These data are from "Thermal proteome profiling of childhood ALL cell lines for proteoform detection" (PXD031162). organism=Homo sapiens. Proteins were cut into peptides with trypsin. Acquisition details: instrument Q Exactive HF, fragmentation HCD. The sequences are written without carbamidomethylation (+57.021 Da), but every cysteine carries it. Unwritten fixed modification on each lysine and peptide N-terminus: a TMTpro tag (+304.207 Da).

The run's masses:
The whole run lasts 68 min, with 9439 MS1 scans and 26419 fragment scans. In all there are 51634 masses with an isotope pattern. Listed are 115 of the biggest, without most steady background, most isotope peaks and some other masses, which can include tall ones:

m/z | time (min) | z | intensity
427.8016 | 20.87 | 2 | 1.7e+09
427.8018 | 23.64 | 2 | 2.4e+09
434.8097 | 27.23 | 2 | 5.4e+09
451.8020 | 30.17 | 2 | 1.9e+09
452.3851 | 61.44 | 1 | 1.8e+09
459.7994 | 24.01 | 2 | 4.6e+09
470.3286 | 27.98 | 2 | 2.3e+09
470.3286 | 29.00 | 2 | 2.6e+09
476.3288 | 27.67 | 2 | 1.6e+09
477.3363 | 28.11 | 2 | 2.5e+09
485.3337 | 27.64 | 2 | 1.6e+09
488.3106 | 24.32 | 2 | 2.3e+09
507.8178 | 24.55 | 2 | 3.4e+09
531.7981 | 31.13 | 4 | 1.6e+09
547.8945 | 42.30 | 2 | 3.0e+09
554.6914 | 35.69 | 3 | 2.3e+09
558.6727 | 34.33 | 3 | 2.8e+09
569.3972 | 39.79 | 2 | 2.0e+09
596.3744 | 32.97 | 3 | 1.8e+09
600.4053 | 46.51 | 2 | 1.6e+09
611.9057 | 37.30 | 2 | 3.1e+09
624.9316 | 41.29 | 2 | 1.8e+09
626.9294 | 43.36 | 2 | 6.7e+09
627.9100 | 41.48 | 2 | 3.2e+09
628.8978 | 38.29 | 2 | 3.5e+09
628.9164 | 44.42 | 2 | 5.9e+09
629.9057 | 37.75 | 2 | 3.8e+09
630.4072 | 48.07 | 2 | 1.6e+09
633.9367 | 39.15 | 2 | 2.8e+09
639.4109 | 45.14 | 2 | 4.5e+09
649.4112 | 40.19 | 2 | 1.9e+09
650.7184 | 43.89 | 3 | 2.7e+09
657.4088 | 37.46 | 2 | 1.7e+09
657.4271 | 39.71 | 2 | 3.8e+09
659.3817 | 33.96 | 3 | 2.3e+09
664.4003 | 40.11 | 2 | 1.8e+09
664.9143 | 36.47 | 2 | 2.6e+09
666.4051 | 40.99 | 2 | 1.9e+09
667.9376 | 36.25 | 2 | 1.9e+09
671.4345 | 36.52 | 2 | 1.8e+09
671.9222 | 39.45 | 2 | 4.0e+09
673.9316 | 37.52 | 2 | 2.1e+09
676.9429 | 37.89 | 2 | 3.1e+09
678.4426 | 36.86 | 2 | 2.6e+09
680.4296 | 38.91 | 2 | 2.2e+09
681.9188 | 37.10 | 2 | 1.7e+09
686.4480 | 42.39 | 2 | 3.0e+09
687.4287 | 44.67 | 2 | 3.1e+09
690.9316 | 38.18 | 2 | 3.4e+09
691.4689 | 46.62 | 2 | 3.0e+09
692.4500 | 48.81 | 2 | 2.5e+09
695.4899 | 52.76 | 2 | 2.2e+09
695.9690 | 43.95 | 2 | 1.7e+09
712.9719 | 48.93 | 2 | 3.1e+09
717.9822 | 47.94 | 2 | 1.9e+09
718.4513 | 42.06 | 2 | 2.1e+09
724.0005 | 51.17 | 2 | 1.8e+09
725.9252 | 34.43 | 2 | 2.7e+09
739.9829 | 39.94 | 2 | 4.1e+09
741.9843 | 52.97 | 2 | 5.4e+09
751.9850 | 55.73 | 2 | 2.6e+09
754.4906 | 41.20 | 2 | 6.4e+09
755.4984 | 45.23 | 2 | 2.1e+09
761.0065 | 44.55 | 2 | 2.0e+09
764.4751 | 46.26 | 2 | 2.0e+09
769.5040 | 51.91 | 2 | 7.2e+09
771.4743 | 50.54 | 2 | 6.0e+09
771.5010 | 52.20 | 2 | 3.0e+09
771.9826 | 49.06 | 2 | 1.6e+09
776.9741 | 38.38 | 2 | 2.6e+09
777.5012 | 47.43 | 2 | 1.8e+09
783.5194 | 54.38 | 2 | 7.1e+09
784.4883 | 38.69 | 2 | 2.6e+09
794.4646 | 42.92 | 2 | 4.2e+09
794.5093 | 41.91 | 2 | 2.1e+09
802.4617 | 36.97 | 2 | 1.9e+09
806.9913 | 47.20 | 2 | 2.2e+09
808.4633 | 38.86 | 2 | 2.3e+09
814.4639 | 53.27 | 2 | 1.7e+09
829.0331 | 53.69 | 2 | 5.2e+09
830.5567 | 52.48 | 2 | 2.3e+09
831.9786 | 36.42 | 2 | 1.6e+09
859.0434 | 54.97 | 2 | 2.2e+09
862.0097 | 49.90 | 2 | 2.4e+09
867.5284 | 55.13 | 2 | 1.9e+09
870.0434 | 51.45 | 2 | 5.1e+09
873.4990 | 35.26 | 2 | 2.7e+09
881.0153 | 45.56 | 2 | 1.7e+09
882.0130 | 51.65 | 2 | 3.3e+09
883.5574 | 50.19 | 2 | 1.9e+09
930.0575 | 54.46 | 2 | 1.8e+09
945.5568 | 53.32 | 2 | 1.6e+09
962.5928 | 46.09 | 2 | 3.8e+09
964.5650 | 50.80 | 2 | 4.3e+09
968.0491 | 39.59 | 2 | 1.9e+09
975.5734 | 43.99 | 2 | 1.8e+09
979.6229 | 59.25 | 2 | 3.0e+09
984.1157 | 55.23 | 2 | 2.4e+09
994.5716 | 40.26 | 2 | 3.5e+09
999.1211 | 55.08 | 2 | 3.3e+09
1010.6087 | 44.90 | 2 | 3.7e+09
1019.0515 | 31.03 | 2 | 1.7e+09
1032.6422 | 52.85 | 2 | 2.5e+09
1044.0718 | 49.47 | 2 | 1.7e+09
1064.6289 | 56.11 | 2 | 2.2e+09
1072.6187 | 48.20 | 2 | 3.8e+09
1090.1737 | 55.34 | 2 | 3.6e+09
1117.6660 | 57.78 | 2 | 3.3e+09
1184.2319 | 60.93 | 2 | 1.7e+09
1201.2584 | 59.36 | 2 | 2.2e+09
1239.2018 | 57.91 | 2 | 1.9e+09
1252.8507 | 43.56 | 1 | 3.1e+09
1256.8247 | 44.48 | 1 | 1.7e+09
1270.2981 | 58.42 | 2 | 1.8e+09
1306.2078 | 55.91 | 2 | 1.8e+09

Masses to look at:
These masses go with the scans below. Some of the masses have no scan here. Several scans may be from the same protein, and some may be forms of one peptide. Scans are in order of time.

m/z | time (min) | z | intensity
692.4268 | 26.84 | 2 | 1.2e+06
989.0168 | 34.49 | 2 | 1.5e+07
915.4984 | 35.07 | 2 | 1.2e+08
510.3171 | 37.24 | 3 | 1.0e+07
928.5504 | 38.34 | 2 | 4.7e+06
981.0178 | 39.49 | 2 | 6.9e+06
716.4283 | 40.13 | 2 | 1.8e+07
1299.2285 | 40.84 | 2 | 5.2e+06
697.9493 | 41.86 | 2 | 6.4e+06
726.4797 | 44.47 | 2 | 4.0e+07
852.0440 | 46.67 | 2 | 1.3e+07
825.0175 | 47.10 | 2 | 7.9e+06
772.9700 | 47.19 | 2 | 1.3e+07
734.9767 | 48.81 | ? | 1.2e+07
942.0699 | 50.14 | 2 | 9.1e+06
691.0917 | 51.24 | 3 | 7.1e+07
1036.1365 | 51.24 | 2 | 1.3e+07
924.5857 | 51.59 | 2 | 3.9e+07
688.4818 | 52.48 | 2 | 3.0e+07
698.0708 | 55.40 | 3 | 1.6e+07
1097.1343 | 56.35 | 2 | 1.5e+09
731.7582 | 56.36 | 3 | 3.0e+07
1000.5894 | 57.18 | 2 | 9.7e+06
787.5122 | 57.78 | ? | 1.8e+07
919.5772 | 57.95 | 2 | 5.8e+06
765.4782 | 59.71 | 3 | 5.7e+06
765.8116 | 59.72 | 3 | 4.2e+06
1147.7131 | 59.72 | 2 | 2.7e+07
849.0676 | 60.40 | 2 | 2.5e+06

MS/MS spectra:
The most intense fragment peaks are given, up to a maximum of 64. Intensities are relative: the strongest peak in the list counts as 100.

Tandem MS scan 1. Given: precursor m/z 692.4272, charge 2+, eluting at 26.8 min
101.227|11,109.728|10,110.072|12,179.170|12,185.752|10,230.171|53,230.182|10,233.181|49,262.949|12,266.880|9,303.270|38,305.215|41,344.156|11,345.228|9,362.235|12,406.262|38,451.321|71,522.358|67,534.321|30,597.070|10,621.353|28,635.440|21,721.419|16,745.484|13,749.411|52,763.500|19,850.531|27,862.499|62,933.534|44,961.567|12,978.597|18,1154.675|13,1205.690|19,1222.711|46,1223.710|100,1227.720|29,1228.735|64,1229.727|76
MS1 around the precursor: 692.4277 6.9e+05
Proposed peptide: TQSQLAK
Confidence in the match: very high
What each peak is:
- 305.22: intact tag
- 344.16: internal QSQ
- 406.26: b1
- 451.32: y1
- 522.36: y2
- 534.32: b2
- 621.35: b3
- 635.44: y3
- 721.42: a4
- 745.48: y4-H2O
- 749.41: b4
- 763.50: y4
- 850.53: y5
- 862.50: b5
- 933.53: b6
- 961.57: y6-NH3
- 978.60: y6

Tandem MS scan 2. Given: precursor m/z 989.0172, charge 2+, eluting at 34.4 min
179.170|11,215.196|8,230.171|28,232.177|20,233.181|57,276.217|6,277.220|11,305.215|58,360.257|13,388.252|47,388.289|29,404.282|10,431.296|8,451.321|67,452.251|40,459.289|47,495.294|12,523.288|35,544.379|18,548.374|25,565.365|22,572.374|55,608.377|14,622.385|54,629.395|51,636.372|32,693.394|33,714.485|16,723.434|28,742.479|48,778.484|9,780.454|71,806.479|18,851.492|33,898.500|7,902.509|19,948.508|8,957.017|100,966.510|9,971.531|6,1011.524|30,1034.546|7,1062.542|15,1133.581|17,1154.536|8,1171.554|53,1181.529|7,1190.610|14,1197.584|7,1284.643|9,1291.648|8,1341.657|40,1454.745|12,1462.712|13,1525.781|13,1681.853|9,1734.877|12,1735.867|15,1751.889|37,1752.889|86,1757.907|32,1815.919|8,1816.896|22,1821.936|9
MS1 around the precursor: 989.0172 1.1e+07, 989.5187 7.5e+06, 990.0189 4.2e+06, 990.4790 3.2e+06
Proposed peptide: M[Oxidation]ALGICCAGTGNK
Confidence in the match: very high
What each peak is:
- 305.22: intact tag
- 451.32: y1
- 452.25: b1
- 459.29: b2-CH4SO
- 495.29: a2
- 523.29: b2
- 565.37: y2
- 572.37: b3-CH4SO
- 608.38: a3
- 622.39: y3
- 629.40: b4-CH4SO
- 636.37: b3
- 693.39: b4
- 723.43: y4
- 742.48: b5-CH4SO
- 778.48: a5
- 780.45: y5
- 806.48: b5
- 851.49: y6
- 902.51: b6-CH4SO
- 957.02: precursor-CH4SO^2+
- 966.51: b6
- 1011.52: y7
- 1062.54: b7-CH4SO
- 1133.58: b8-CH4SO
- 1154.54: y8-NH3
- 1171.55: y8
- 1197.58: b8
- 1284.64: y9
- 1291.65: b10-CH4SO
- 1341.66: y10
- 1454.75: y11
- 1462.71: b12-CH4SO
- 1525.78: y12

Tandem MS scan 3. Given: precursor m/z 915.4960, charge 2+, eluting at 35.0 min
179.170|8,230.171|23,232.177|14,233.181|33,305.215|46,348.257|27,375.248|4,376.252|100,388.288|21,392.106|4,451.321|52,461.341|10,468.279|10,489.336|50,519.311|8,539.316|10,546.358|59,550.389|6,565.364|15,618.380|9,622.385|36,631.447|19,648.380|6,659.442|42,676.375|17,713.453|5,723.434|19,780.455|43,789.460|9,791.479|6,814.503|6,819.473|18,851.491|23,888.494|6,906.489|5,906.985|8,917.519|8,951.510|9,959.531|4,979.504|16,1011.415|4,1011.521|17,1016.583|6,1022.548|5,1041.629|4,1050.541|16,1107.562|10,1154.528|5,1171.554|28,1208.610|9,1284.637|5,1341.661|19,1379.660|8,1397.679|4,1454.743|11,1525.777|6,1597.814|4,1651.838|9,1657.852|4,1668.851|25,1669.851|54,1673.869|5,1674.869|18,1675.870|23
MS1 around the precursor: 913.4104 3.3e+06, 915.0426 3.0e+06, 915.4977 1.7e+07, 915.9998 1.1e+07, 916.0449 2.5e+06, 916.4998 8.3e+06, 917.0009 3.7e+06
Against scan 2, the neutral mass is about 147.04 Da lighter. Recurring here: scan 2's y4, y5, y6, y7, y8, y9, y10 and y11. Moved by the same mass: scan 2's b2 to 376.25 (b1 here), b3 to 489.34 (b2 here), b4 to 546.36 (b3 here), b5 to 659.44 (b4 here), b6 to 819.47 (b5 here).
Proposed peptide: ALGICCAGTGNK
Confidence in the match: very high
What each peak is:
- 305.22: intact tag
- 348.26: a1
- 376.25: b1
- 392.11: internal CCA
- 451.32: y1
- 461.34: a2
- 489.34: b2
- 546.36: b3
- 565.36: y2
- 622.39: y3
- 631.45: a4
- 659.44: b4
- 723.43: y4
- 780.46: y5
- 791.48: a5
- 819.47: b5
- 851.49: y6
- 906.49: precursor-H2O^2+
- 906.99: precursor-NH3^2+
- 951.51: a6
- 979.50: b6
- 1011.52: y7
- 1022.55: a7
- 1050.54: b7
- 1107.56: b8
- 1154.53: y8-NH3
- 1171.55: y8
- 1208.61: b9
- 1284.64: y9
- 1341.66: y10
- 1454.74: y11

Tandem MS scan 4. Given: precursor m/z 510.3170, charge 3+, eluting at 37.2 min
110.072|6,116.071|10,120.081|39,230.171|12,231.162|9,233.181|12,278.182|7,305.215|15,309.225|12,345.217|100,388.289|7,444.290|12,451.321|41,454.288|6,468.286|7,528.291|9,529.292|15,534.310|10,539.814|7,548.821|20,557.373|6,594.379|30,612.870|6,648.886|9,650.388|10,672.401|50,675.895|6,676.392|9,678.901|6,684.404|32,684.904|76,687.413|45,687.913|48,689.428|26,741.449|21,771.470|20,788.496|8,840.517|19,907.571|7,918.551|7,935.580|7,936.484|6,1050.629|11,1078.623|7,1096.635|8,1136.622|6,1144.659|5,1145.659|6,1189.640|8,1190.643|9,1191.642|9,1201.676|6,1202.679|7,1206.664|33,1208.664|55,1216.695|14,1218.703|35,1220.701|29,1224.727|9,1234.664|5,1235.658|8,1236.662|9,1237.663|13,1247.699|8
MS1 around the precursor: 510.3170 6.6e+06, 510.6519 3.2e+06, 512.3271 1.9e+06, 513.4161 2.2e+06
Proposed peptide: RLDVFE[Methyl]K
Confidence in the match: high
What each peak is:
- 120.08: F immonium
- 231.16: b1^2+
- 305.22: intact tag
- 345.22: b3^2+
- 451.32: y1
- 468.29: b5^2+
- 539.81: b6^2+
- 557.37: b2-NH3
- 594.38: y2
- 672.40: b3-NH3
- 689.43: b3
- 741.45: y3
- 771.47: b4-NH3
- 788.50: b4
- 840.52: y4
- 1050.63: a6
- 1078.62: b6

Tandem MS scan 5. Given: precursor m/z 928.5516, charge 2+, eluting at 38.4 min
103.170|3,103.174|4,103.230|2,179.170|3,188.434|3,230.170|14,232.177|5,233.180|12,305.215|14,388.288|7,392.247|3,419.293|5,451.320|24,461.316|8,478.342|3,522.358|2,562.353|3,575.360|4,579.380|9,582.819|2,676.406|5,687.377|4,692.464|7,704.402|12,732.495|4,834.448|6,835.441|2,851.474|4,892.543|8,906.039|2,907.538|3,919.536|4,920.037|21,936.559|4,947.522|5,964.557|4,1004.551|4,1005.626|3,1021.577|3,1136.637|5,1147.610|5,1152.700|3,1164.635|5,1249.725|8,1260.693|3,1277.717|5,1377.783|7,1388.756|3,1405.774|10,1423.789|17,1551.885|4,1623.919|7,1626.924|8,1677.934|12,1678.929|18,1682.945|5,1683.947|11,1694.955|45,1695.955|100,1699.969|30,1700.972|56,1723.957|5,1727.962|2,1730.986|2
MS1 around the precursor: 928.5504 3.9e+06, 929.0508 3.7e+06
Proposed peptide: RNEFLGE[Methyl]LQK
Confidence in the match: high
What each peak is:
- 305.22: intact tag
- 451.32: y1
- 461.32: b1
- 562.35: y2-NH3
- 575.36: b2
- 579.38: y2
- 582.82: b7^2+
- 676.41: a3
- 687.38: b3-NH3
- 692.46: y3
- 704.40: b3
- 834.45: b4-NH3
- 851.47: b4
- 892.54: y5
- 919.54: precursor-H2O^2+
- 920.04: precursor-NH3^2+
- 936.56: a5
- 947.52: b5-NH3
- 964.56: b5
- 1004.55: b6-NH3
- 1005.63: y6
- 1021.58: b6
- 1136.64: a7
- 1147.61: b7-NH3
- 1152.70: y7
- 1164.64: b7
- 1249.73: a8
- 1260.69: b8-NH3
- 1277.72: b8
- 1377.78: y9-H2O
- 1388.76: b9-NH3
- 1405.77: b9

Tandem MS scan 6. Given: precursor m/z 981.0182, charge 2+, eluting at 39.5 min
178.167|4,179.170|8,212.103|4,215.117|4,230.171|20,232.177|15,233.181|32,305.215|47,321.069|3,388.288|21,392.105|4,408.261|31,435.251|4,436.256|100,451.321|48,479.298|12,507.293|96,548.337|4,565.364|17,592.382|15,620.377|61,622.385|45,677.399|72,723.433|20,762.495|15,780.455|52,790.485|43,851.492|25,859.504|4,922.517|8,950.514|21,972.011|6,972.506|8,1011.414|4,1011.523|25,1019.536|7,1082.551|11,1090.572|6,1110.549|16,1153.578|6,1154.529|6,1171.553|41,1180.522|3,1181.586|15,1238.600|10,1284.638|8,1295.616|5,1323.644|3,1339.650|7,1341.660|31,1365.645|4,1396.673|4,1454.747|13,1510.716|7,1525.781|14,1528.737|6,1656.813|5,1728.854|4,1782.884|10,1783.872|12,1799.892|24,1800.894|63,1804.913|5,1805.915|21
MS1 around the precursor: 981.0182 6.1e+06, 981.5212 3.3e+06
Relative to scan 2, this peptide measures about 16.00 Da lighter. The peaks in common include that scan's y5, y6, y7, y8, y9, y10, y11 and y12. Shifted by that mass: that scan's b1 to 436.26, b2 to 507.29, b3 to 620.38, b4 to 677.40, b5 to 790.49.
Proposed peptide: MALGICCAGTGNK
Confidence in the match: very high
What each peak is:
- 305.22: intact tag
- 321.07: internal CC
- 392.11: internal CCA
- 408.26: a1
- 436.26: b1
- 451.32: y1
- 479.30: a2
- 507.29: b2
- 548.34: y2-NH3
- 565.36: y2
- 592.38: a3
- 620.38: b3
- 622.39: y3
- 677.40: b4
- 723.43: y4
- 780.46: y5
- 790.49: b5
- 851.49: y6
- 922.52: a6
- 950.51: b6
- 972.01: precursor-H2O^2+
- 972.51: precursor-NH3^2+
- 1011.52: y7
- 1082.55: a7
- 1110.55: b7
- 1154.53: y8-NH3
- 1171.55: y8
- 1181.59: b8
- 1238.60: b9
- 1284.64: y9
- 1323.64: y10-H2O
- 1339.65: b10
- 1341.66: y10
- 1396.67: b11
- 1454.75: y11
- 1510.72: b12
- 1525.78: y12

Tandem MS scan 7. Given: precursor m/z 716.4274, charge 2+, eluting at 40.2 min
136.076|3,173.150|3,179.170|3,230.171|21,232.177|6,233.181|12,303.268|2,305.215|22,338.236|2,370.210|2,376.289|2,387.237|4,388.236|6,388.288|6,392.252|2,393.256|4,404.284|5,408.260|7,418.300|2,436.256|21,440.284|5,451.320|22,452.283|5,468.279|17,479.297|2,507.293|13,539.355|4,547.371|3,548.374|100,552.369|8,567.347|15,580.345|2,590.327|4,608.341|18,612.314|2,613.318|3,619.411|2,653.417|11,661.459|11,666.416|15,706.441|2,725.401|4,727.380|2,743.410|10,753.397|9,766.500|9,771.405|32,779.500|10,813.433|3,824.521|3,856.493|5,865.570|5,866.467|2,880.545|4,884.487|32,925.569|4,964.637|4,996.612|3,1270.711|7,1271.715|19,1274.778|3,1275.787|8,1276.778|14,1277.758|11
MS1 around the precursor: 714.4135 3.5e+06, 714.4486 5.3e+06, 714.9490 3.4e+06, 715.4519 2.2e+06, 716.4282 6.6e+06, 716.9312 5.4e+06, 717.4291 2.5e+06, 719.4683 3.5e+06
Proposed peptide: MATYLPK
Confidence in the match: high
What each peak is:
- 136.08: Y immonium
- 305.22: intact tag
- 408.26: a1
- 436.26: b1
- 451.32: y1
- 479.30: a2
- 507.29: b2
- 548.37: y2
- 580.35: a3
- 590.33: b3-H2O
- 608.34: b3
- 661.46: y3
- 743.41: a4
- 753.40: b4-H2O
- 771.41: b4
- 824.52: y4
- 856.49: a5
- 884.49: b5
- 925.57: y5
- 996.61: y6

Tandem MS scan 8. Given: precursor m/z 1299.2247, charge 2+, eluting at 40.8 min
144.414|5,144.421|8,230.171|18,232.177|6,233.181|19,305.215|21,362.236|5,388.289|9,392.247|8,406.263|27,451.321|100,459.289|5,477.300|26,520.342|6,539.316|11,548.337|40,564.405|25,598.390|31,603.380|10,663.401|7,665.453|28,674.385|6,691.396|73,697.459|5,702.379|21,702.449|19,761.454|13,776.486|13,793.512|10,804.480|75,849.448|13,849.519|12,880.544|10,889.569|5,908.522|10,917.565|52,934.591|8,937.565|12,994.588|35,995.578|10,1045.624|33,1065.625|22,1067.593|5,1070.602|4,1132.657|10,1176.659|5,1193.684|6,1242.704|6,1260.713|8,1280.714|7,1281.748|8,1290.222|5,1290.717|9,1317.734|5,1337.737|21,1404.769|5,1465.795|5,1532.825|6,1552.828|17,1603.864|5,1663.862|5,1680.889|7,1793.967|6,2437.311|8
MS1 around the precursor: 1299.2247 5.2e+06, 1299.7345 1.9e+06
Proposed peptide: TAAE[Methyl]LLQSQGSQAGGSQTLK
Confidence in the match: high
What each peak is:
- 305.22: intact tag
- 406.26: b1
- 451.32: y1
- 459.29: b2-H2O
- 477.30: b2
- 520.34: a3
- 548.34: b3
- 564.41: y2
- 663.40: a4
- 665.45: y3
- 691.40: b4
- 776.49: y4-NH3
- 793.51: y4
- 804.48: b5
- 880.54: y5
- 889.57: a6
- 917.57: b6
- 937.57: y6
- 994.59: y7
- 1045.62: b7
- 1065.63: y8
- 1132.66: b8
- 1176.66: y9-NH3
- 1193.68: y9
- 1242.70: b9-H2O
- 1260.71: b9
- 1280.71: y10
- 1290.22: precursor-H2O^2+
- 1290.72: precursor-NH3^2+
- 1317.73: b10
- 1337.74: y11
- 1404.77: b11
- 1465.80: y12
- 1532.83: b12
- 1552.83: y13
- 1603.86: b13
- 1663.86: y14-NH3
- 1680.89: y14
- 1793.97: y15

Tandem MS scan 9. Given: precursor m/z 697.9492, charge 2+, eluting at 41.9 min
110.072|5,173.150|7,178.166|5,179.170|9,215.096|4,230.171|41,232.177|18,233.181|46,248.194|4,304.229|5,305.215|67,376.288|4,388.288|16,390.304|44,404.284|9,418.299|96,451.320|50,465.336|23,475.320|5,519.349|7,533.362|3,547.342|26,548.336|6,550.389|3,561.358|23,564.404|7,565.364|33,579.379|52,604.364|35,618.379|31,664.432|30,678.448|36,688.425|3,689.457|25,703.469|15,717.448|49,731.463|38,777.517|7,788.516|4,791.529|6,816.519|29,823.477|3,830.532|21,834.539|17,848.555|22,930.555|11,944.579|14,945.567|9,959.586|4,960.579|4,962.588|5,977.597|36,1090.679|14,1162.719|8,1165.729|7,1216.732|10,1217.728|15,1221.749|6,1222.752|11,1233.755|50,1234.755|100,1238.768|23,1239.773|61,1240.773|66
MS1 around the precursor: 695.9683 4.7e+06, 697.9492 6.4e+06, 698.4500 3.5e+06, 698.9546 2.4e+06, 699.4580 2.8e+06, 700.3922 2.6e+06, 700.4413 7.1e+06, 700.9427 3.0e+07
Proposed peptide: LE[Methyl]GIVNK
Confidence in the match: high
What each peak is:
- 305.22: intact tag
- 390.30: a1
- 418.30: b1
- 451.32: y1
- 533.36: a2
- 548.34: y2-NH3
- 561.36: b2
- 565.36: y2
- 618.38: b3
- 664.43: y3
- 703.47: a4
- 731.46: b4
- 777.52: y4
- 830.53: b5
- 834.54: y5
- 944.58: b6
- 959.59: y6-H2O
- 960.58: y6-NH3
- 977.60: y6

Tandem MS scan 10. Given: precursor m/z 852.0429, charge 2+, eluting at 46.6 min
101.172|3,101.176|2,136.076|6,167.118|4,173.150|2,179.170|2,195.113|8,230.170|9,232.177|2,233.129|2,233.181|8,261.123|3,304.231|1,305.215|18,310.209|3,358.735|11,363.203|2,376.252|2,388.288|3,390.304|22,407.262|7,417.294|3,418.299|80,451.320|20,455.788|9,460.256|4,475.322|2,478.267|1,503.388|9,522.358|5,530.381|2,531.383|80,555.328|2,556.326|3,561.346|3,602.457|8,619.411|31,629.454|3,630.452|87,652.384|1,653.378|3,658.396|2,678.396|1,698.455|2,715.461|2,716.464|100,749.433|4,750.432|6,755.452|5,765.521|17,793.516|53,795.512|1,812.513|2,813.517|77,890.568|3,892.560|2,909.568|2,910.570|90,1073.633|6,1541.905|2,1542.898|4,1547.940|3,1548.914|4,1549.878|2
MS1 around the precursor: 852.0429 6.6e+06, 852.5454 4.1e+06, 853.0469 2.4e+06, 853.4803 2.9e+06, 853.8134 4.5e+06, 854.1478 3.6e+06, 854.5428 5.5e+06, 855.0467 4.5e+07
Proposed peptide: LIVYPPPPAK
Confidence in the match: very high
What each peak is:
- 136.08: Y immonium
- 167.12: internal PP-CO
- 195.11: internal PP
- 233.13: internal YP-CO
- 261.12: internal YP
- 305.22: intact tag
- 363.20: internal PPPA
- 390.30: a1
- 407.26: y5^2+
- 418.30: b1
- 451.32: y1
- 455.79: y6^2+
- 460.26: internal PPPPA
- 503.39: a2
- 522.36: y2
- 531.38: b2
- 602.46: a3
- 619.41: y3
- 630.45: b3
- 698.46: y4-H2O
- 716.46: y4
- 765.52: a4
- 793.52: b4
- 813.52: y5
- 890.57: b5
- 910.57: y6
- 1073.63: y7

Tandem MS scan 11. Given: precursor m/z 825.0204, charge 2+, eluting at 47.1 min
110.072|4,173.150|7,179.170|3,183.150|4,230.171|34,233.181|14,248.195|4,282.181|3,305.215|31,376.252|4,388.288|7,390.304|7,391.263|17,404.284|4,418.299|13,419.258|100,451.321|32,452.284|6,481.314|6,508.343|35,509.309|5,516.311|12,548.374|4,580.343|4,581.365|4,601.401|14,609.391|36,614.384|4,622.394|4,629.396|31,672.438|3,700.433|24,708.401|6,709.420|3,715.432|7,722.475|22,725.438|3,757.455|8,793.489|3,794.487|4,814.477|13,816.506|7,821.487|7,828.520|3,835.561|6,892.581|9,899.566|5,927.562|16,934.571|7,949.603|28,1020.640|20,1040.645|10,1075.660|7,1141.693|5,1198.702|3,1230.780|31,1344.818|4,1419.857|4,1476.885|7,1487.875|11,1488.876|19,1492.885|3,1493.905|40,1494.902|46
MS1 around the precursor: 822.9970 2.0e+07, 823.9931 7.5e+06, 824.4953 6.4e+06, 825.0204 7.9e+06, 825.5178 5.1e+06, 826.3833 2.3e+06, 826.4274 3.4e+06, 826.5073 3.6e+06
Proposed peptide: NPLAGGLLTGK
Confidence in the match: very high
What each peak is:
- 282.18: internal PLA
- 305.22: intact tag
- 391.26: a1
- 419.26: b1
- 451.32: y1
- 508.34: y2
- 509.31: internal PLAGGL
- 516.31: b2
- 601.40: a3
- 609.39: y3
- 629.40: b3
- 672.44: a4
- 700.43: b4
- 722.48: y4
- 757.46: b5
- 814.48: b6
- 816.51: precursor-NH3^2+
- 835.56: y5
- 892.58: y6
- 899.57: a7
- 927.56: b7
- 949.60: y7
- 1020.64: y8
- 1040.65: b8
- 1141.69: b9
- 1230.78: y10

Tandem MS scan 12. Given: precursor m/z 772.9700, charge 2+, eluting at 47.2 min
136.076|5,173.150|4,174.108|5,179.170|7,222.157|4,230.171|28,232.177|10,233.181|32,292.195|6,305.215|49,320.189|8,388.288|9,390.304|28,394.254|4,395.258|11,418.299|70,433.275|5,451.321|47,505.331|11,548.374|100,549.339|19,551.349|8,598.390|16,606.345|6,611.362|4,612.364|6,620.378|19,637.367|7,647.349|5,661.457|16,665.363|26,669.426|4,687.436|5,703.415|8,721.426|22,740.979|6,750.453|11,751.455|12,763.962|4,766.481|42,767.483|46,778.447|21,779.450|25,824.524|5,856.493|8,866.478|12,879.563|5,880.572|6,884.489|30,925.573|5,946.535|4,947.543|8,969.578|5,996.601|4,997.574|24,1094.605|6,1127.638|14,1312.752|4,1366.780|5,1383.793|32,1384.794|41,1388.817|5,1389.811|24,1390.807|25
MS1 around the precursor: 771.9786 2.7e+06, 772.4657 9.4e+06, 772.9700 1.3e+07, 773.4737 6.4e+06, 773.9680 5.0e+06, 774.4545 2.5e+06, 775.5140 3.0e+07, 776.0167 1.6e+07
Against scan 7, the neutral mass is about 113.09 Da heavier. The peaks in common include that scan's y1, y2, y3, y4, y5 and y6. Shifted by that mass: that scan's b1 to 549.34 (b2 here), b2 to 620.38 (b3 here), b3 to 721.43 (b4 here), b4 to 884.49 (b5 here), b5 to 997.57 (b6 here).
Proposed peptide: LMATYLPK
Confidence in the match: very high
What each peak is:
- 136.08: Y immonium
- 305.22: intact tag
- 390.30: a1
- 418.30: b1
- 451.32: y1
- 548.37: y2
- 549.34: b2
- 620.38: b3
- 661.46: y3
- 703.42: b4-H2O
- 721.43: b4
- 763.96: precursor-H2O^2+
- 824.52: y4
- 856.49: a5
- 866.48: b5-H2O
- 884.49: b5
- 925.57: y5
- 969.58: a6
- 996.60: y6
- 997.57: b6
- 1127.64: y7

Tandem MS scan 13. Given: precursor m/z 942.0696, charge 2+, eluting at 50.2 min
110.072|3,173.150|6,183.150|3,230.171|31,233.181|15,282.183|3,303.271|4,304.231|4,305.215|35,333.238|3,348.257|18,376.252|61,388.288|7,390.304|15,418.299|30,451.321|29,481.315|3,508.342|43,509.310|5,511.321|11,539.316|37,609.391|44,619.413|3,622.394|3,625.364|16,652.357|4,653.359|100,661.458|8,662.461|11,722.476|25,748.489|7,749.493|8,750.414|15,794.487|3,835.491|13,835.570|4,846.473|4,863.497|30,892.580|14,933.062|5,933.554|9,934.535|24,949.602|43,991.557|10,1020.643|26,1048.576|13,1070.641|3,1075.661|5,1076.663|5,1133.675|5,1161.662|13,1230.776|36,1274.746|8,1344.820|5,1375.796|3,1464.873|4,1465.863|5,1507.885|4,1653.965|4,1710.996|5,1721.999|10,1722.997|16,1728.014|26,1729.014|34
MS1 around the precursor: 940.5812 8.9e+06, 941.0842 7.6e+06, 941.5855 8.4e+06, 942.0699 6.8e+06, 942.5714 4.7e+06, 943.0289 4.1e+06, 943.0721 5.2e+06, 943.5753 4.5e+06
Compared with scan 11, this peptide measures about 234.10 Da heavier. Shared peaks include scan 11's y1, y2, y3, y4, y6, y7, y8 and y10. Shifted by that mass: scan 11's b1 to 653.36 (b3 here), b2 to 750.41 (b4 here), b3 to 863.50 (b5 here), b4 to 934.54 (b6 here), b5 to 991.56 (b7 here).
Proposed peptide: AYNPLAGGLLTGK
Confidence in the match: very high
What each peak is:
- 282.18: internal PLA
- 305.22: intact tag
- 348.26: a1
- 376.25: b1
- 451.32: y1
- 508.34: y2
- 509.31: internal PLAGGL
- 511.32: a2
- 539.32: b2
- 609.39: y3
- 625.36: a3
- 653.36: b3
- 722.48: y4
- 750.41: b4
- 846.47: b5-NH3
- 863.50: b5
- 892.58: y6
- 933.06: precursor-H2O^2+
- 933.55: precursor-NH3^2+
- 934.54: b6
- 949.60: y7
- 991.56: b7
- 1020.64: y8
- 1048.58: b8
- 1161.66: b9
- 1230.78: y10
- 1274.75: b10
- 1344.82: y11
- 1375.80: b11
- 1507.89: y12

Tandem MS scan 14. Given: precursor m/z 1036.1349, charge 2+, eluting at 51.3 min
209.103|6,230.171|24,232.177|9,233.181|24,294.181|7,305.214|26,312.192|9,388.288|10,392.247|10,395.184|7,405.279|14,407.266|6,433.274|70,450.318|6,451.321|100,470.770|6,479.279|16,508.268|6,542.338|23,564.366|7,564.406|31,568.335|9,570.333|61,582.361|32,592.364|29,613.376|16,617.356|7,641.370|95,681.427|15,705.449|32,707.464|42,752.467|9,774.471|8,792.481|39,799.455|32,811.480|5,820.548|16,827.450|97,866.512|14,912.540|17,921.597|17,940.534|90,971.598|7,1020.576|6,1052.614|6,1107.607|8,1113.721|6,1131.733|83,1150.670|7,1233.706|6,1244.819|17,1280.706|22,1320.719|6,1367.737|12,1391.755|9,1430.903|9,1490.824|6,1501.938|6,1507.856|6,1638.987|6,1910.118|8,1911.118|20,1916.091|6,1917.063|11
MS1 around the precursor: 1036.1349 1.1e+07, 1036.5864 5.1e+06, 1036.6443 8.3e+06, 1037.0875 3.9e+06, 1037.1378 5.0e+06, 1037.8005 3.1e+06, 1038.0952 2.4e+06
Proposed peptide: QHAWLPLTIE[Methyl]IK
Confidence in the match: high
What each peak is:
- 209.10: internal HA
- 294.18: internal PLT-H2O
- 305.21: intact tag
- 312.19: internal PLT
- 395.18: internal HAW
- 405.28: a1
- 433.27: b1
- 451.32: y1
- 508.27: internal HAWL
- 542.34: a2
- 564.41: y2
- 568.34: internal PLTIE[Methyl]
- 570.33: b2
- 613.38: a3
- 617.36: b8-H2O^2+
- 641.37: b3
- 707.46: y3
- 799.46: a4
- 811.48: y11-NH3^2+
- 820.55: y4
- 827.45: b4
- 912.54: a5
- 921.60: y5
- 940.53: b5
- 1113.72: y7-H2O
- 1131.73: y7
- 1150.67: b7
- 1233.71: b8-H2O
- 1244.82: y8
- 1430.90: y9
- 1490.82: b10-NH3
- 1501.94: y10
- 1507.86: b10
- 1638.99: y11

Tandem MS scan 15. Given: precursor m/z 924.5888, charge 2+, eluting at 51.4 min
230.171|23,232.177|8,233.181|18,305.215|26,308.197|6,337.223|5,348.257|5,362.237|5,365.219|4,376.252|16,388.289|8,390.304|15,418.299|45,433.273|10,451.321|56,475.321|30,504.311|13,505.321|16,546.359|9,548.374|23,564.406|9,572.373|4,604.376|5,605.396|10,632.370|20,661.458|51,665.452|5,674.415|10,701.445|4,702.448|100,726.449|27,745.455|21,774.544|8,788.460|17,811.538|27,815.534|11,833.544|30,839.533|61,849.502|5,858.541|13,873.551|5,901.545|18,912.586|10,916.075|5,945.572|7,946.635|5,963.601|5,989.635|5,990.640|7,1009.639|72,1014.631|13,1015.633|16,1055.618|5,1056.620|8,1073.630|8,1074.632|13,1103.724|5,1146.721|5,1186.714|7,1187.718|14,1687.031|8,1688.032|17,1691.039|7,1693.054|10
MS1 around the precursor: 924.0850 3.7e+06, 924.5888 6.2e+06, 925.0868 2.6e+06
Proposed peptide: LGPPGLPPLPGPK
Confidence in the match: very high
What each peak is:
- 305.22: intact tag
- 308.20: internal LPP
- 365.22: internal PPGL
- 390.30: a1
- 418.30: b1
- 451.32: y1
- 475.32: b2
- 505.32: y7^2+
- 548.37: y2
- 572.37: b3
- 605.40: y3
- 702.45: y4
- 726.45: b5
- 811.54: a6
- 815.53: y5
- 839.53: b6
- 912.59: y6
- 916.08: precursor-NH3^2+
- 1009.64: y7
- 1015.63: b8-H2O
- 1146.72: b9

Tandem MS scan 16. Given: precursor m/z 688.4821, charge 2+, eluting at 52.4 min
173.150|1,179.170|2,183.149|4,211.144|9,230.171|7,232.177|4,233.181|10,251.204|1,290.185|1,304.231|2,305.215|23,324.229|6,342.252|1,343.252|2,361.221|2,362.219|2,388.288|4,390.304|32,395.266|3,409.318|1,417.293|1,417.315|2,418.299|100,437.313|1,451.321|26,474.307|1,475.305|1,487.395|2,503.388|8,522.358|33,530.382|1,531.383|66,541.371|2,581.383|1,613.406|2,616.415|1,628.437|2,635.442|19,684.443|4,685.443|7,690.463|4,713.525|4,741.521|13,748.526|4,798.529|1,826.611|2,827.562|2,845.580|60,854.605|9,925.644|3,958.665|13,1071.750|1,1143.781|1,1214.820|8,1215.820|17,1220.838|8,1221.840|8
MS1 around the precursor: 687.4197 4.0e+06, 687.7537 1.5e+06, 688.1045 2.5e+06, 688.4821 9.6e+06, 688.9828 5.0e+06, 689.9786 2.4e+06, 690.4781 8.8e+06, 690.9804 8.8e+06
Proposed peptide: IIPIIAK
Confidence in the match: low
Not ruled out: IIPLIAK - low
I/L variants: identical fragment masses.
What each peak is, assuming the first:
- 183.15: internal IP-CO
- 211.14: internal IP
- 305.22: intact tag
- 324.23: internal IPI
- 390.30: a1
- 395.27: internal PIIA
- 418.30: b1
- 437.31: internal IPII
- 451.32: y1
- 503.39: a2
- 522.36: y2
- 531.38: b2
- 628.44: b3
- 635.44: y3
- 713.53: a4
- 741.52: b4
- 748.53: y4
- 826.61: a5
- 845.58: y5
- 854.61: b5
- 925.64: b6
- 958.67: y6

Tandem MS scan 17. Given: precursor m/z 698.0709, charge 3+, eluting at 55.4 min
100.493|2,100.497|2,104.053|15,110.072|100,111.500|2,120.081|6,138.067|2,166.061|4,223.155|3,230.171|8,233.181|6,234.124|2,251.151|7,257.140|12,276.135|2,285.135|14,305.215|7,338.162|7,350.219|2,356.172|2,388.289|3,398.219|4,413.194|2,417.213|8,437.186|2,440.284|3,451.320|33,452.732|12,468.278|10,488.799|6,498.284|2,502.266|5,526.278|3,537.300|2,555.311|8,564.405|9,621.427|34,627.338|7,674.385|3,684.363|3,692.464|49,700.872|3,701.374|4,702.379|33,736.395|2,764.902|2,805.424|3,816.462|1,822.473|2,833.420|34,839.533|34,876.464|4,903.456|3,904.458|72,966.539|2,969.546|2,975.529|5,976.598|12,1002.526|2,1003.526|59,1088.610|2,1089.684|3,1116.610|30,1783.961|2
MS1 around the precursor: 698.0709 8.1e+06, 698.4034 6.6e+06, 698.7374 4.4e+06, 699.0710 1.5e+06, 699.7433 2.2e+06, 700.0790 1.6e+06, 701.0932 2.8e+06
Proposed peptide: YSFMAVIHFAGLK
Confidence in the match: very high
What each peak is:
- 104.05: M immonium
- 110.07: H immonium
- 120.08: F immonium
- 223.16: internal IH-CO
- 251.15: internal IH
- 257.14: internal HF-CO
- 276.14: internal FAG
- 285.14: internal HF
- 305.22: intact tag
- 350.22: internal VIH
- 356.17: internal HFA
- 398.22: internal IHF
- 413.19: internal HFAG
- 437.19: internal SFMA
- 440.28: a1
- 451.32: y1
- 468.28: b1
- 488.80: y6^2+
- 537.30: b2-H2O
- 555.31: b2
- 564.41: y2
- 621.43: y3
- 627.34: b8^2+
- 674.39: a3
- 684.36: b3-H2O
- 692.46: y4
- 700.87: b9^2+
- 701.37: b9^2+ 13C
- 702.38: b3
- 736.40: b10^2+
- 764.90: b11^2+
- 805.42: a4
- 833.42: b4
- 839.53: y5
- 876.46: a5
- 904.46: b5
- 975.53: a6
- 976.60: y6
- 1003.53: b6
- 1088.61: a7
- 1089.68: y7
- 1116.61: b7

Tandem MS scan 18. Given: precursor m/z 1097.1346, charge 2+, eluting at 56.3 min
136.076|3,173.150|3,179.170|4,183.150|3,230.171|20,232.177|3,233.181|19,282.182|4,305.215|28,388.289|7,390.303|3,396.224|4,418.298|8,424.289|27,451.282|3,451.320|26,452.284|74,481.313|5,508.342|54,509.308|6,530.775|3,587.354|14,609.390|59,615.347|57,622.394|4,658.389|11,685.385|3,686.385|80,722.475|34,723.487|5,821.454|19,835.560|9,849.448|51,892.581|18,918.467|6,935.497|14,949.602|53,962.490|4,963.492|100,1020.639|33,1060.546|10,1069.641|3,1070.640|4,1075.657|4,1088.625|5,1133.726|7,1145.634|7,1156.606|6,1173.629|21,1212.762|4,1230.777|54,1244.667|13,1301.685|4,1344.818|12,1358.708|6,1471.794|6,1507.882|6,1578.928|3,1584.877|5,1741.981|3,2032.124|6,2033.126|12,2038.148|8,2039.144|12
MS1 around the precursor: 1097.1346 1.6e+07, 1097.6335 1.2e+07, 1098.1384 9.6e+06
Relative to scan 13, this peptide measures about 310.13 Da heavier. The peaks in common include that scan's y3, y4, y6, y7, y8, y10, y11 and y12. Moved by the same mass: scan 13's b1 to 686.39 (b3 here), b2 to 849.45 (b4 here), b3 to 963.49 (b5 here), b4 to 1060.55 (b6 here), b5 to 1173.63 (b7 here).
Proposed peptide: FYAYNPLAGGLLTGK
Confidence in the match: very high
What each peak is:
- 136.08: Y immonium
- 282.18: internal PLA
- 305.22: intact tag
- 396.22: internal NPLA
- 424.29: a1
- 451.32: y1
- 452.28: b1
- 508.34: y2
- 509.31: internal PLAGGL
- 587.35: a2
- 609.39: y3
- 615.35: b2
- 658.39: a3
- 686.39: b3
- 722.48: y4
- 821.45: a4
- 835.56: y5
- 849.45: b4
- 892.58: y6
- 935.50: a5
- 949.60: y7
- 963.49: b5
- 1020.64: y8
- 1060.55: b6
- 1088.63: precursor-NH3^2+
- 1133.73: y9
- 1145.63: a7
- 1156.61: b7-NH3
- 1173.63: b7
- 1212.76: y10-H2O
- 1230.78: y10
- 1244.67: b8
- 1301.69: b9
- 1344.82: y11
- 1358.71: b10
- 1471.79: b11
- 1507.88: y12
- 1578.93: y13
- 1584.88: b12
- 1741.98: y14

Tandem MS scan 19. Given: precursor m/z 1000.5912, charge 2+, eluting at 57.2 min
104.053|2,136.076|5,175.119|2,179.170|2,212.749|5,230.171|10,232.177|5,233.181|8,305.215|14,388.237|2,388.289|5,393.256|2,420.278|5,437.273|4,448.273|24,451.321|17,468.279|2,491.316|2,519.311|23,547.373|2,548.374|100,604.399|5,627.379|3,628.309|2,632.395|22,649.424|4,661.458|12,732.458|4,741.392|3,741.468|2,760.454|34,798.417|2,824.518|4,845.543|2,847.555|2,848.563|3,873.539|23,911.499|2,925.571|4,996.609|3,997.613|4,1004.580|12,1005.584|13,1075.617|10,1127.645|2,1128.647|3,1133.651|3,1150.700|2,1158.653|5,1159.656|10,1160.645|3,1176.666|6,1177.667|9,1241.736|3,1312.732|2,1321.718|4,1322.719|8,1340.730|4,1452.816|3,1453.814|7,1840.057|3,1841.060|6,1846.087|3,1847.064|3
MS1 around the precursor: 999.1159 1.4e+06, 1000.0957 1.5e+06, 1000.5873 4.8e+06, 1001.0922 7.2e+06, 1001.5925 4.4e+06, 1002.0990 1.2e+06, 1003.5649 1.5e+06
Relative to scan 12, this peptide measures about 455.24 Da heavier. The peaks in common include scan 12's y1, y2, y3, y4, y5, y6 and y7. Shifted by that mass: scan 12's b1 to 873.54 (b5 here), b2 to 1004.58 (b6 here), b3 to 1075.62 (b7 here), b4 to 1176.67 (b8 here), b6 to 1452.82 (b10 here).
Proposed peptide: E[Methyl]ALQLMATYLPK
Confidence in the match: high
What each peak is:
- 104.05: M immonium
- 136.08: Y immonium
- 305.22: intact tag
- 420.28: a1
- 448.27: b1
- 451.32: y1
- 491.32: a2
- 519.31: b2
- 548.37: y2
- 604.40: a3
- 632.40: b3
- 661.46: y3
- 732.46: a4
- 760.45: b4
- 824.52: y4
- 845.54: a5
- 873.54: b5
- 925.57: y5
- 996.61: y6
- 997.61: y6 13C
- 1004.58: b6
- 1005.58: b6 13C
- 1075.62: b7
- 1127.65: y7
- 1128.65: y7 13C
- 1158.65: b8-H2O
- 1176.67: b8
- 1321.72: b9-H2O
- 1452.82: b10

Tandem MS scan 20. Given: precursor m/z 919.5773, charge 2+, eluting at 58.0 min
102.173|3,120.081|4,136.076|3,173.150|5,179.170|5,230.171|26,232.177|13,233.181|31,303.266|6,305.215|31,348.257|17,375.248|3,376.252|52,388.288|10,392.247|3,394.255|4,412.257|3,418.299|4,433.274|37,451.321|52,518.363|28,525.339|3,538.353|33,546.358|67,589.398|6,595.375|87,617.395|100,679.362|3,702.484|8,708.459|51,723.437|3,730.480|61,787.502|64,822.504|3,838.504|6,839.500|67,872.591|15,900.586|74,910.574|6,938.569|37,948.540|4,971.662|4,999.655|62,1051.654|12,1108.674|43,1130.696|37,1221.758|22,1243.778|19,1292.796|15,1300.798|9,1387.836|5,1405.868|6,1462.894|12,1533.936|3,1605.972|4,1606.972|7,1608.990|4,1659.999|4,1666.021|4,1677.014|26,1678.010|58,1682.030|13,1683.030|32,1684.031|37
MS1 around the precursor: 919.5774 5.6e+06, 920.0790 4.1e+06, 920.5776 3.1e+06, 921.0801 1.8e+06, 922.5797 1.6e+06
Proposed peptide: AGLALGLVMLGSK
Confidence in the match: very high
What each peak is:
- 305.22: intact tag
- 348.26: a1
- 376.25: b1
- 433.27: b2
- 451.32: y1
- 518.36: a3
- 538.35: y2
- 546.36: b3
- 589.40: a4
- 595.38: y3
- 617.40: b4
- 702.48: a5
- 708.46: y4
- 723.44: y12-NH3^2+
- 730.48: b5
- 787.50: b6
- 839.50: y5
- 872.59: a7
- 900.59: b7
- 910.57: precursor-H2O^2+
- 938.57: y6
- 971.66: a8
- 999.66: b8
- 1051.65: y7
- 1108.67: y8
- 1130.70: b9
- 1221.76: y9
- 1243.78: b10
- 1292.80: y10
- 1300.80: b11
- 1387.84: b12
- 1405.87: y11
- 1462.89: y12

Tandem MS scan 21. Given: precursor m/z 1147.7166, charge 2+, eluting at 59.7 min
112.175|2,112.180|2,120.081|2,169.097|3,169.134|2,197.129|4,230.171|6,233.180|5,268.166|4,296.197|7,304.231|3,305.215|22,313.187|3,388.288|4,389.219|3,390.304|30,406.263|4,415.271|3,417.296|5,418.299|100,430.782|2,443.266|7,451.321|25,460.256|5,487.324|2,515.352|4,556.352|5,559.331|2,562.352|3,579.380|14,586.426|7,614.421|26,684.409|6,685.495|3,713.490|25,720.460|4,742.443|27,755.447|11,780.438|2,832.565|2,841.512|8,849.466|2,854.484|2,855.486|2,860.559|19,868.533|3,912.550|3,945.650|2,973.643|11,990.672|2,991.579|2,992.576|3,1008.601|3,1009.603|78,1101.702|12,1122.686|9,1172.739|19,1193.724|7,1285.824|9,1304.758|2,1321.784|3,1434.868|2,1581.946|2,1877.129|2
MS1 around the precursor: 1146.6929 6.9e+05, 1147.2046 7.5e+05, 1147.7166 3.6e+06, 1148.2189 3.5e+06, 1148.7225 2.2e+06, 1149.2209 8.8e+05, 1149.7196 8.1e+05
Proposed peptide: LPVVFLQAIPAVYQK
Confidence in the match: very high
What each peak is:
- 120.08: F immonium
- 169.10: internal PA
- 169.13: internal PV-CO
- 197.13: internal PV
- 268.17: internal PAV
- 296.20: internal PVV
- 305.22: intact tag
- 313.19: internal LQA
- 389.22: internal FLQ
- 390.30: a1
- 418.30: b1
- 443.27: internal PVVF
- 451.32: y1
- 460.26: internal FLQA
- 515.35: b2
- 556.35: internal PVVFL
- 562.35: y2-NH3
- 579.38: y2
- 586.43: a3
- 614.42: b3
- 684.41: internal PVVFLQ
- 685.50: a4
- 713.49: b4
- 742.44: y3
- 832.57: a5
- 841.51: y4
- 860.56: b5
- 912.55: y5
- 945.65: a6
- 973.64: b6
- 992.58: y6-NH3
- 1009.60: y6
- 1101.70: b7
- 1122.69: y7
- 1172.74: b8
- 1193.72: y8
- 1285.82: b9
- 1304.76: y9-NH3
- 1321.78: y9
- 1434.87: y10
- 1581.95: y11
- 1877.13: y14

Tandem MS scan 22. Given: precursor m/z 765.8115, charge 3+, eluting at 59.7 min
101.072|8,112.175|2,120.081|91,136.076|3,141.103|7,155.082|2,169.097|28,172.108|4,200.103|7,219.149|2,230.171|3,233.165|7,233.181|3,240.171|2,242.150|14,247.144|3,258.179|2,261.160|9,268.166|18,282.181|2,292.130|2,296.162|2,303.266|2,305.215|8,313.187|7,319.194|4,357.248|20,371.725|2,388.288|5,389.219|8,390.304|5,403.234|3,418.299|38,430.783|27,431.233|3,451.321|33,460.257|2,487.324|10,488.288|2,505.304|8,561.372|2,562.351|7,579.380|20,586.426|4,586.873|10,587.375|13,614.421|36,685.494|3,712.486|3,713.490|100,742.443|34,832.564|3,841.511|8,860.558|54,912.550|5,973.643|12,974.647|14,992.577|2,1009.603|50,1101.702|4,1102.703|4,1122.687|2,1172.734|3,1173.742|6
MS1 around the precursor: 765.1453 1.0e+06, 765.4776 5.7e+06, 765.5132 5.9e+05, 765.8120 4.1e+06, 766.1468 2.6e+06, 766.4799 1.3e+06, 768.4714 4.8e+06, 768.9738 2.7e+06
Proposed peptide: LPVVFLQAIPAVYQK as its M+1 isotope
Confidence in the match: very high
What each peak is:
- 101.07: Q immonium
- 120.08: F immonium
- 136.08: Y immonium
- 141.10: internal PA-CO
- 169.10: internal PA
- 172.11: internal QA-CO
- 200.10: internal QA
- 219.15: internal VF-CO
- 233.17: internal FL-CO
- 242.15: internal LQ
- 247.14: internal VF
- 261.16: internal FL
- 268.17: internal PAV
- 282.18: internal AIP
- 292.13: internal YQ
- 305.22: intact tag
- 313.19: internal LQA
- 371.73: y3^2+
- 389.22: internal FLQ
- 390.30: a1
- 418.30: b1
- 451.32: y1
- 460.26: internal FLQA
- 488.29: internal VFLQ
- 505.30: y6^2+
- 561.37: y2-H2O
- 562.35: y2-NH3
- 579.38: y2
- 586.43: a3
- 614.42: b3
- 685.49: a4
- 713.49: b4
- 742.44: y3
- 832.56: a5
- 841.51: y4
- 860.56: b5
- 912.55: y5
- 973.64: b6
- 974.65: b6 13C
- 992.58: y6-NH3
- 1009.60: y6
- 1101.70: b7
- 1102.70: b7 13C
- 1122.69: y7
- 1172.73: b8
- 1173.74: b8 13C

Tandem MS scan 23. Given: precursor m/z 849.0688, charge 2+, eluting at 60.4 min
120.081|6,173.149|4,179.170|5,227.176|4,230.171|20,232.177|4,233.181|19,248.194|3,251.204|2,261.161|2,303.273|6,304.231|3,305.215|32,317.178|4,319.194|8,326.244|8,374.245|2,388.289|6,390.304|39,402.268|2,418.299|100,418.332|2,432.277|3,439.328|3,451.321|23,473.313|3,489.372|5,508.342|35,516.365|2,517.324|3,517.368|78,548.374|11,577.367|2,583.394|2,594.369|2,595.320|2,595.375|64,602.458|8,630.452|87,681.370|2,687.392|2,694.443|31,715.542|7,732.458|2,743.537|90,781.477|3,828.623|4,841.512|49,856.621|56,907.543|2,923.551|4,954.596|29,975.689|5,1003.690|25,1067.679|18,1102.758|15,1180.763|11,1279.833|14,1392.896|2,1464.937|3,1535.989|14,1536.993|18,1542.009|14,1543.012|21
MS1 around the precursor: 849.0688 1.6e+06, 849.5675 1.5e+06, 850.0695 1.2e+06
Proposed peptide: IVLLIFVSGK
Confidence in the match: very high
What each peak is:
- 120.08: F immonium
- 227.18: internal LL
- 261.16: internal IF
- 305.22: intact tag
- 326.24: internal VLL
- 374.25: internal LIF
- 390.30: a1
- 418.30: b1
- 439.33: internal VLLI
- 451.32: y1
- 473.31: internal LIFV
- 489.37: a2
- 508.34: y2
- 517.37: b2
- 577.37: y3-H2O
- 595.38: y3
- 602.46: a3
- 630.45: b3
- 694.44: y4
- 715.54: a4
- 743.54: b4
- 828.62: a5
- 841.51: y5
- 856.62: b5
- 954.60: y6
- 975.69: a6
- 1003.69: b6
- 1067.68: y7
- 1102.76: b7
- 1180.76: y8
- 1279.83: y9

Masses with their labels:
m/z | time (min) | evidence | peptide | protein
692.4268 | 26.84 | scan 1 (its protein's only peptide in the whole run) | TQSQLAK | GCDH (rests on one peptide)
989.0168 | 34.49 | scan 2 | M[Oxidation]ALGICCAGTGNK | PSMD1
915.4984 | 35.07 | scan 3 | ALGICCAGTGNK | PSMD1
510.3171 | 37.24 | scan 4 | RLDVFE[Methyl]K | PSMD1
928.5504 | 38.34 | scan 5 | RNEFLGE[Methyl]LQK | SEPTIN6 (or a close relative)
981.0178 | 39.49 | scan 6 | MALGICCAGTGNK | PSMD1
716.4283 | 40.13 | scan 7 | MATYLPK | PSMD1
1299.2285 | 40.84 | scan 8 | TAAE[Methyl]LLQSQGSQAGGSQTLK | SEPTIN6
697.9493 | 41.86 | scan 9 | LE[Methyl]GIVNK | PSMD1
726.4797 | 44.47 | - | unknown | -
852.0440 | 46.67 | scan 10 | LIVYPPPPAK | SENP6
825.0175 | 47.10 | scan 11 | NPLAGGLLTGK | AKR7A2 (or a close relative)
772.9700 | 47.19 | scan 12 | LMATYLPK | PSMD1
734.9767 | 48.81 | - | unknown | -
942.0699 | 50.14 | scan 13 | AYNPLAGGLLTGK | AKR7A2 (or a close relative)
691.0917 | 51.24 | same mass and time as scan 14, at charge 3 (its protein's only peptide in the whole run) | QHAWLPLTIE[Methyl]IK | TCL1A (rests on one peptide)
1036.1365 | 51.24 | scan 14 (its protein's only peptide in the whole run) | QHAWLPLTIE[Methyl]IK | TCL1A (rests on one peptide)
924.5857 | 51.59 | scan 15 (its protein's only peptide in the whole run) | LGPPGLPPLPGPK | SF1 (rests on one peptide)
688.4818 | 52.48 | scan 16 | IIPIIAK (I or L uncertain) | SEPTIN6 (or a close relative)
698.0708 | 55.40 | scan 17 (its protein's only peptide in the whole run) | YSFMAVIHFAGLK | GALE (rests on one peptide)
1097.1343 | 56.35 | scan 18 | FYAYNPLAGGLLTGK | AKR7A2 (or a close relative)
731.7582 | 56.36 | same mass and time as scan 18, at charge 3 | FYAYNPLAGGLLTGK | AKR7A2 (or a close relative)
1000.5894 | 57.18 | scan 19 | E[Methyl]ALQLMATYLPK | PSMD1
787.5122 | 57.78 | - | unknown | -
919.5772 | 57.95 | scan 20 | AGLALGLVMLGSK | PSMD1
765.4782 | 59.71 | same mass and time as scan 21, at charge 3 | LPVVFLQAIPAVYQK | SENP6
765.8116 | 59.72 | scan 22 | LPVVFLQAIPAVYQK as its M+1 isotope | SENP6
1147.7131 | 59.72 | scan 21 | LPVVFLQAIPAVYQK | SENP6
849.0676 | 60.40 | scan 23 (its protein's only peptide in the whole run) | IVLLIFVSGK | TBP (or a close relative) (rests on one peptide)

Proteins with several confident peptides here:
- Scans 2, 3, 4, 6, 7, 9, 12, 19 and 20: 8 peptides of 26S proteasome non-ATPase regulatory subunit 1 (PSMD1, Q99460). These scans cover residues 130-136, 159-165, 418-429, 512-524 and 654-666 of its 953 residues.
- Scans 5, 8 and 16: 3 peptides of Septin-6 (SEPTIN6, Q14141). These scans cover residues 179-185, 328-337 and 401-420 of its 434 residues. 2 of the peptides could also come from a close relative.
- Scans 10, 21 and 22: 2 peptides of Sentrin-specific protease 6 (SENP6, Q9GZR1). These scans cover residues 502-516 and 654-663 of its 1112 residues.
- Scans 11, 13 and 18: 3 peptides of Aflatoxin B1 aldehyde reductase member 2 (AKR7A2, O43488). These scans cover residues 222-236 of its 359 residues. Each could also come from a close relative.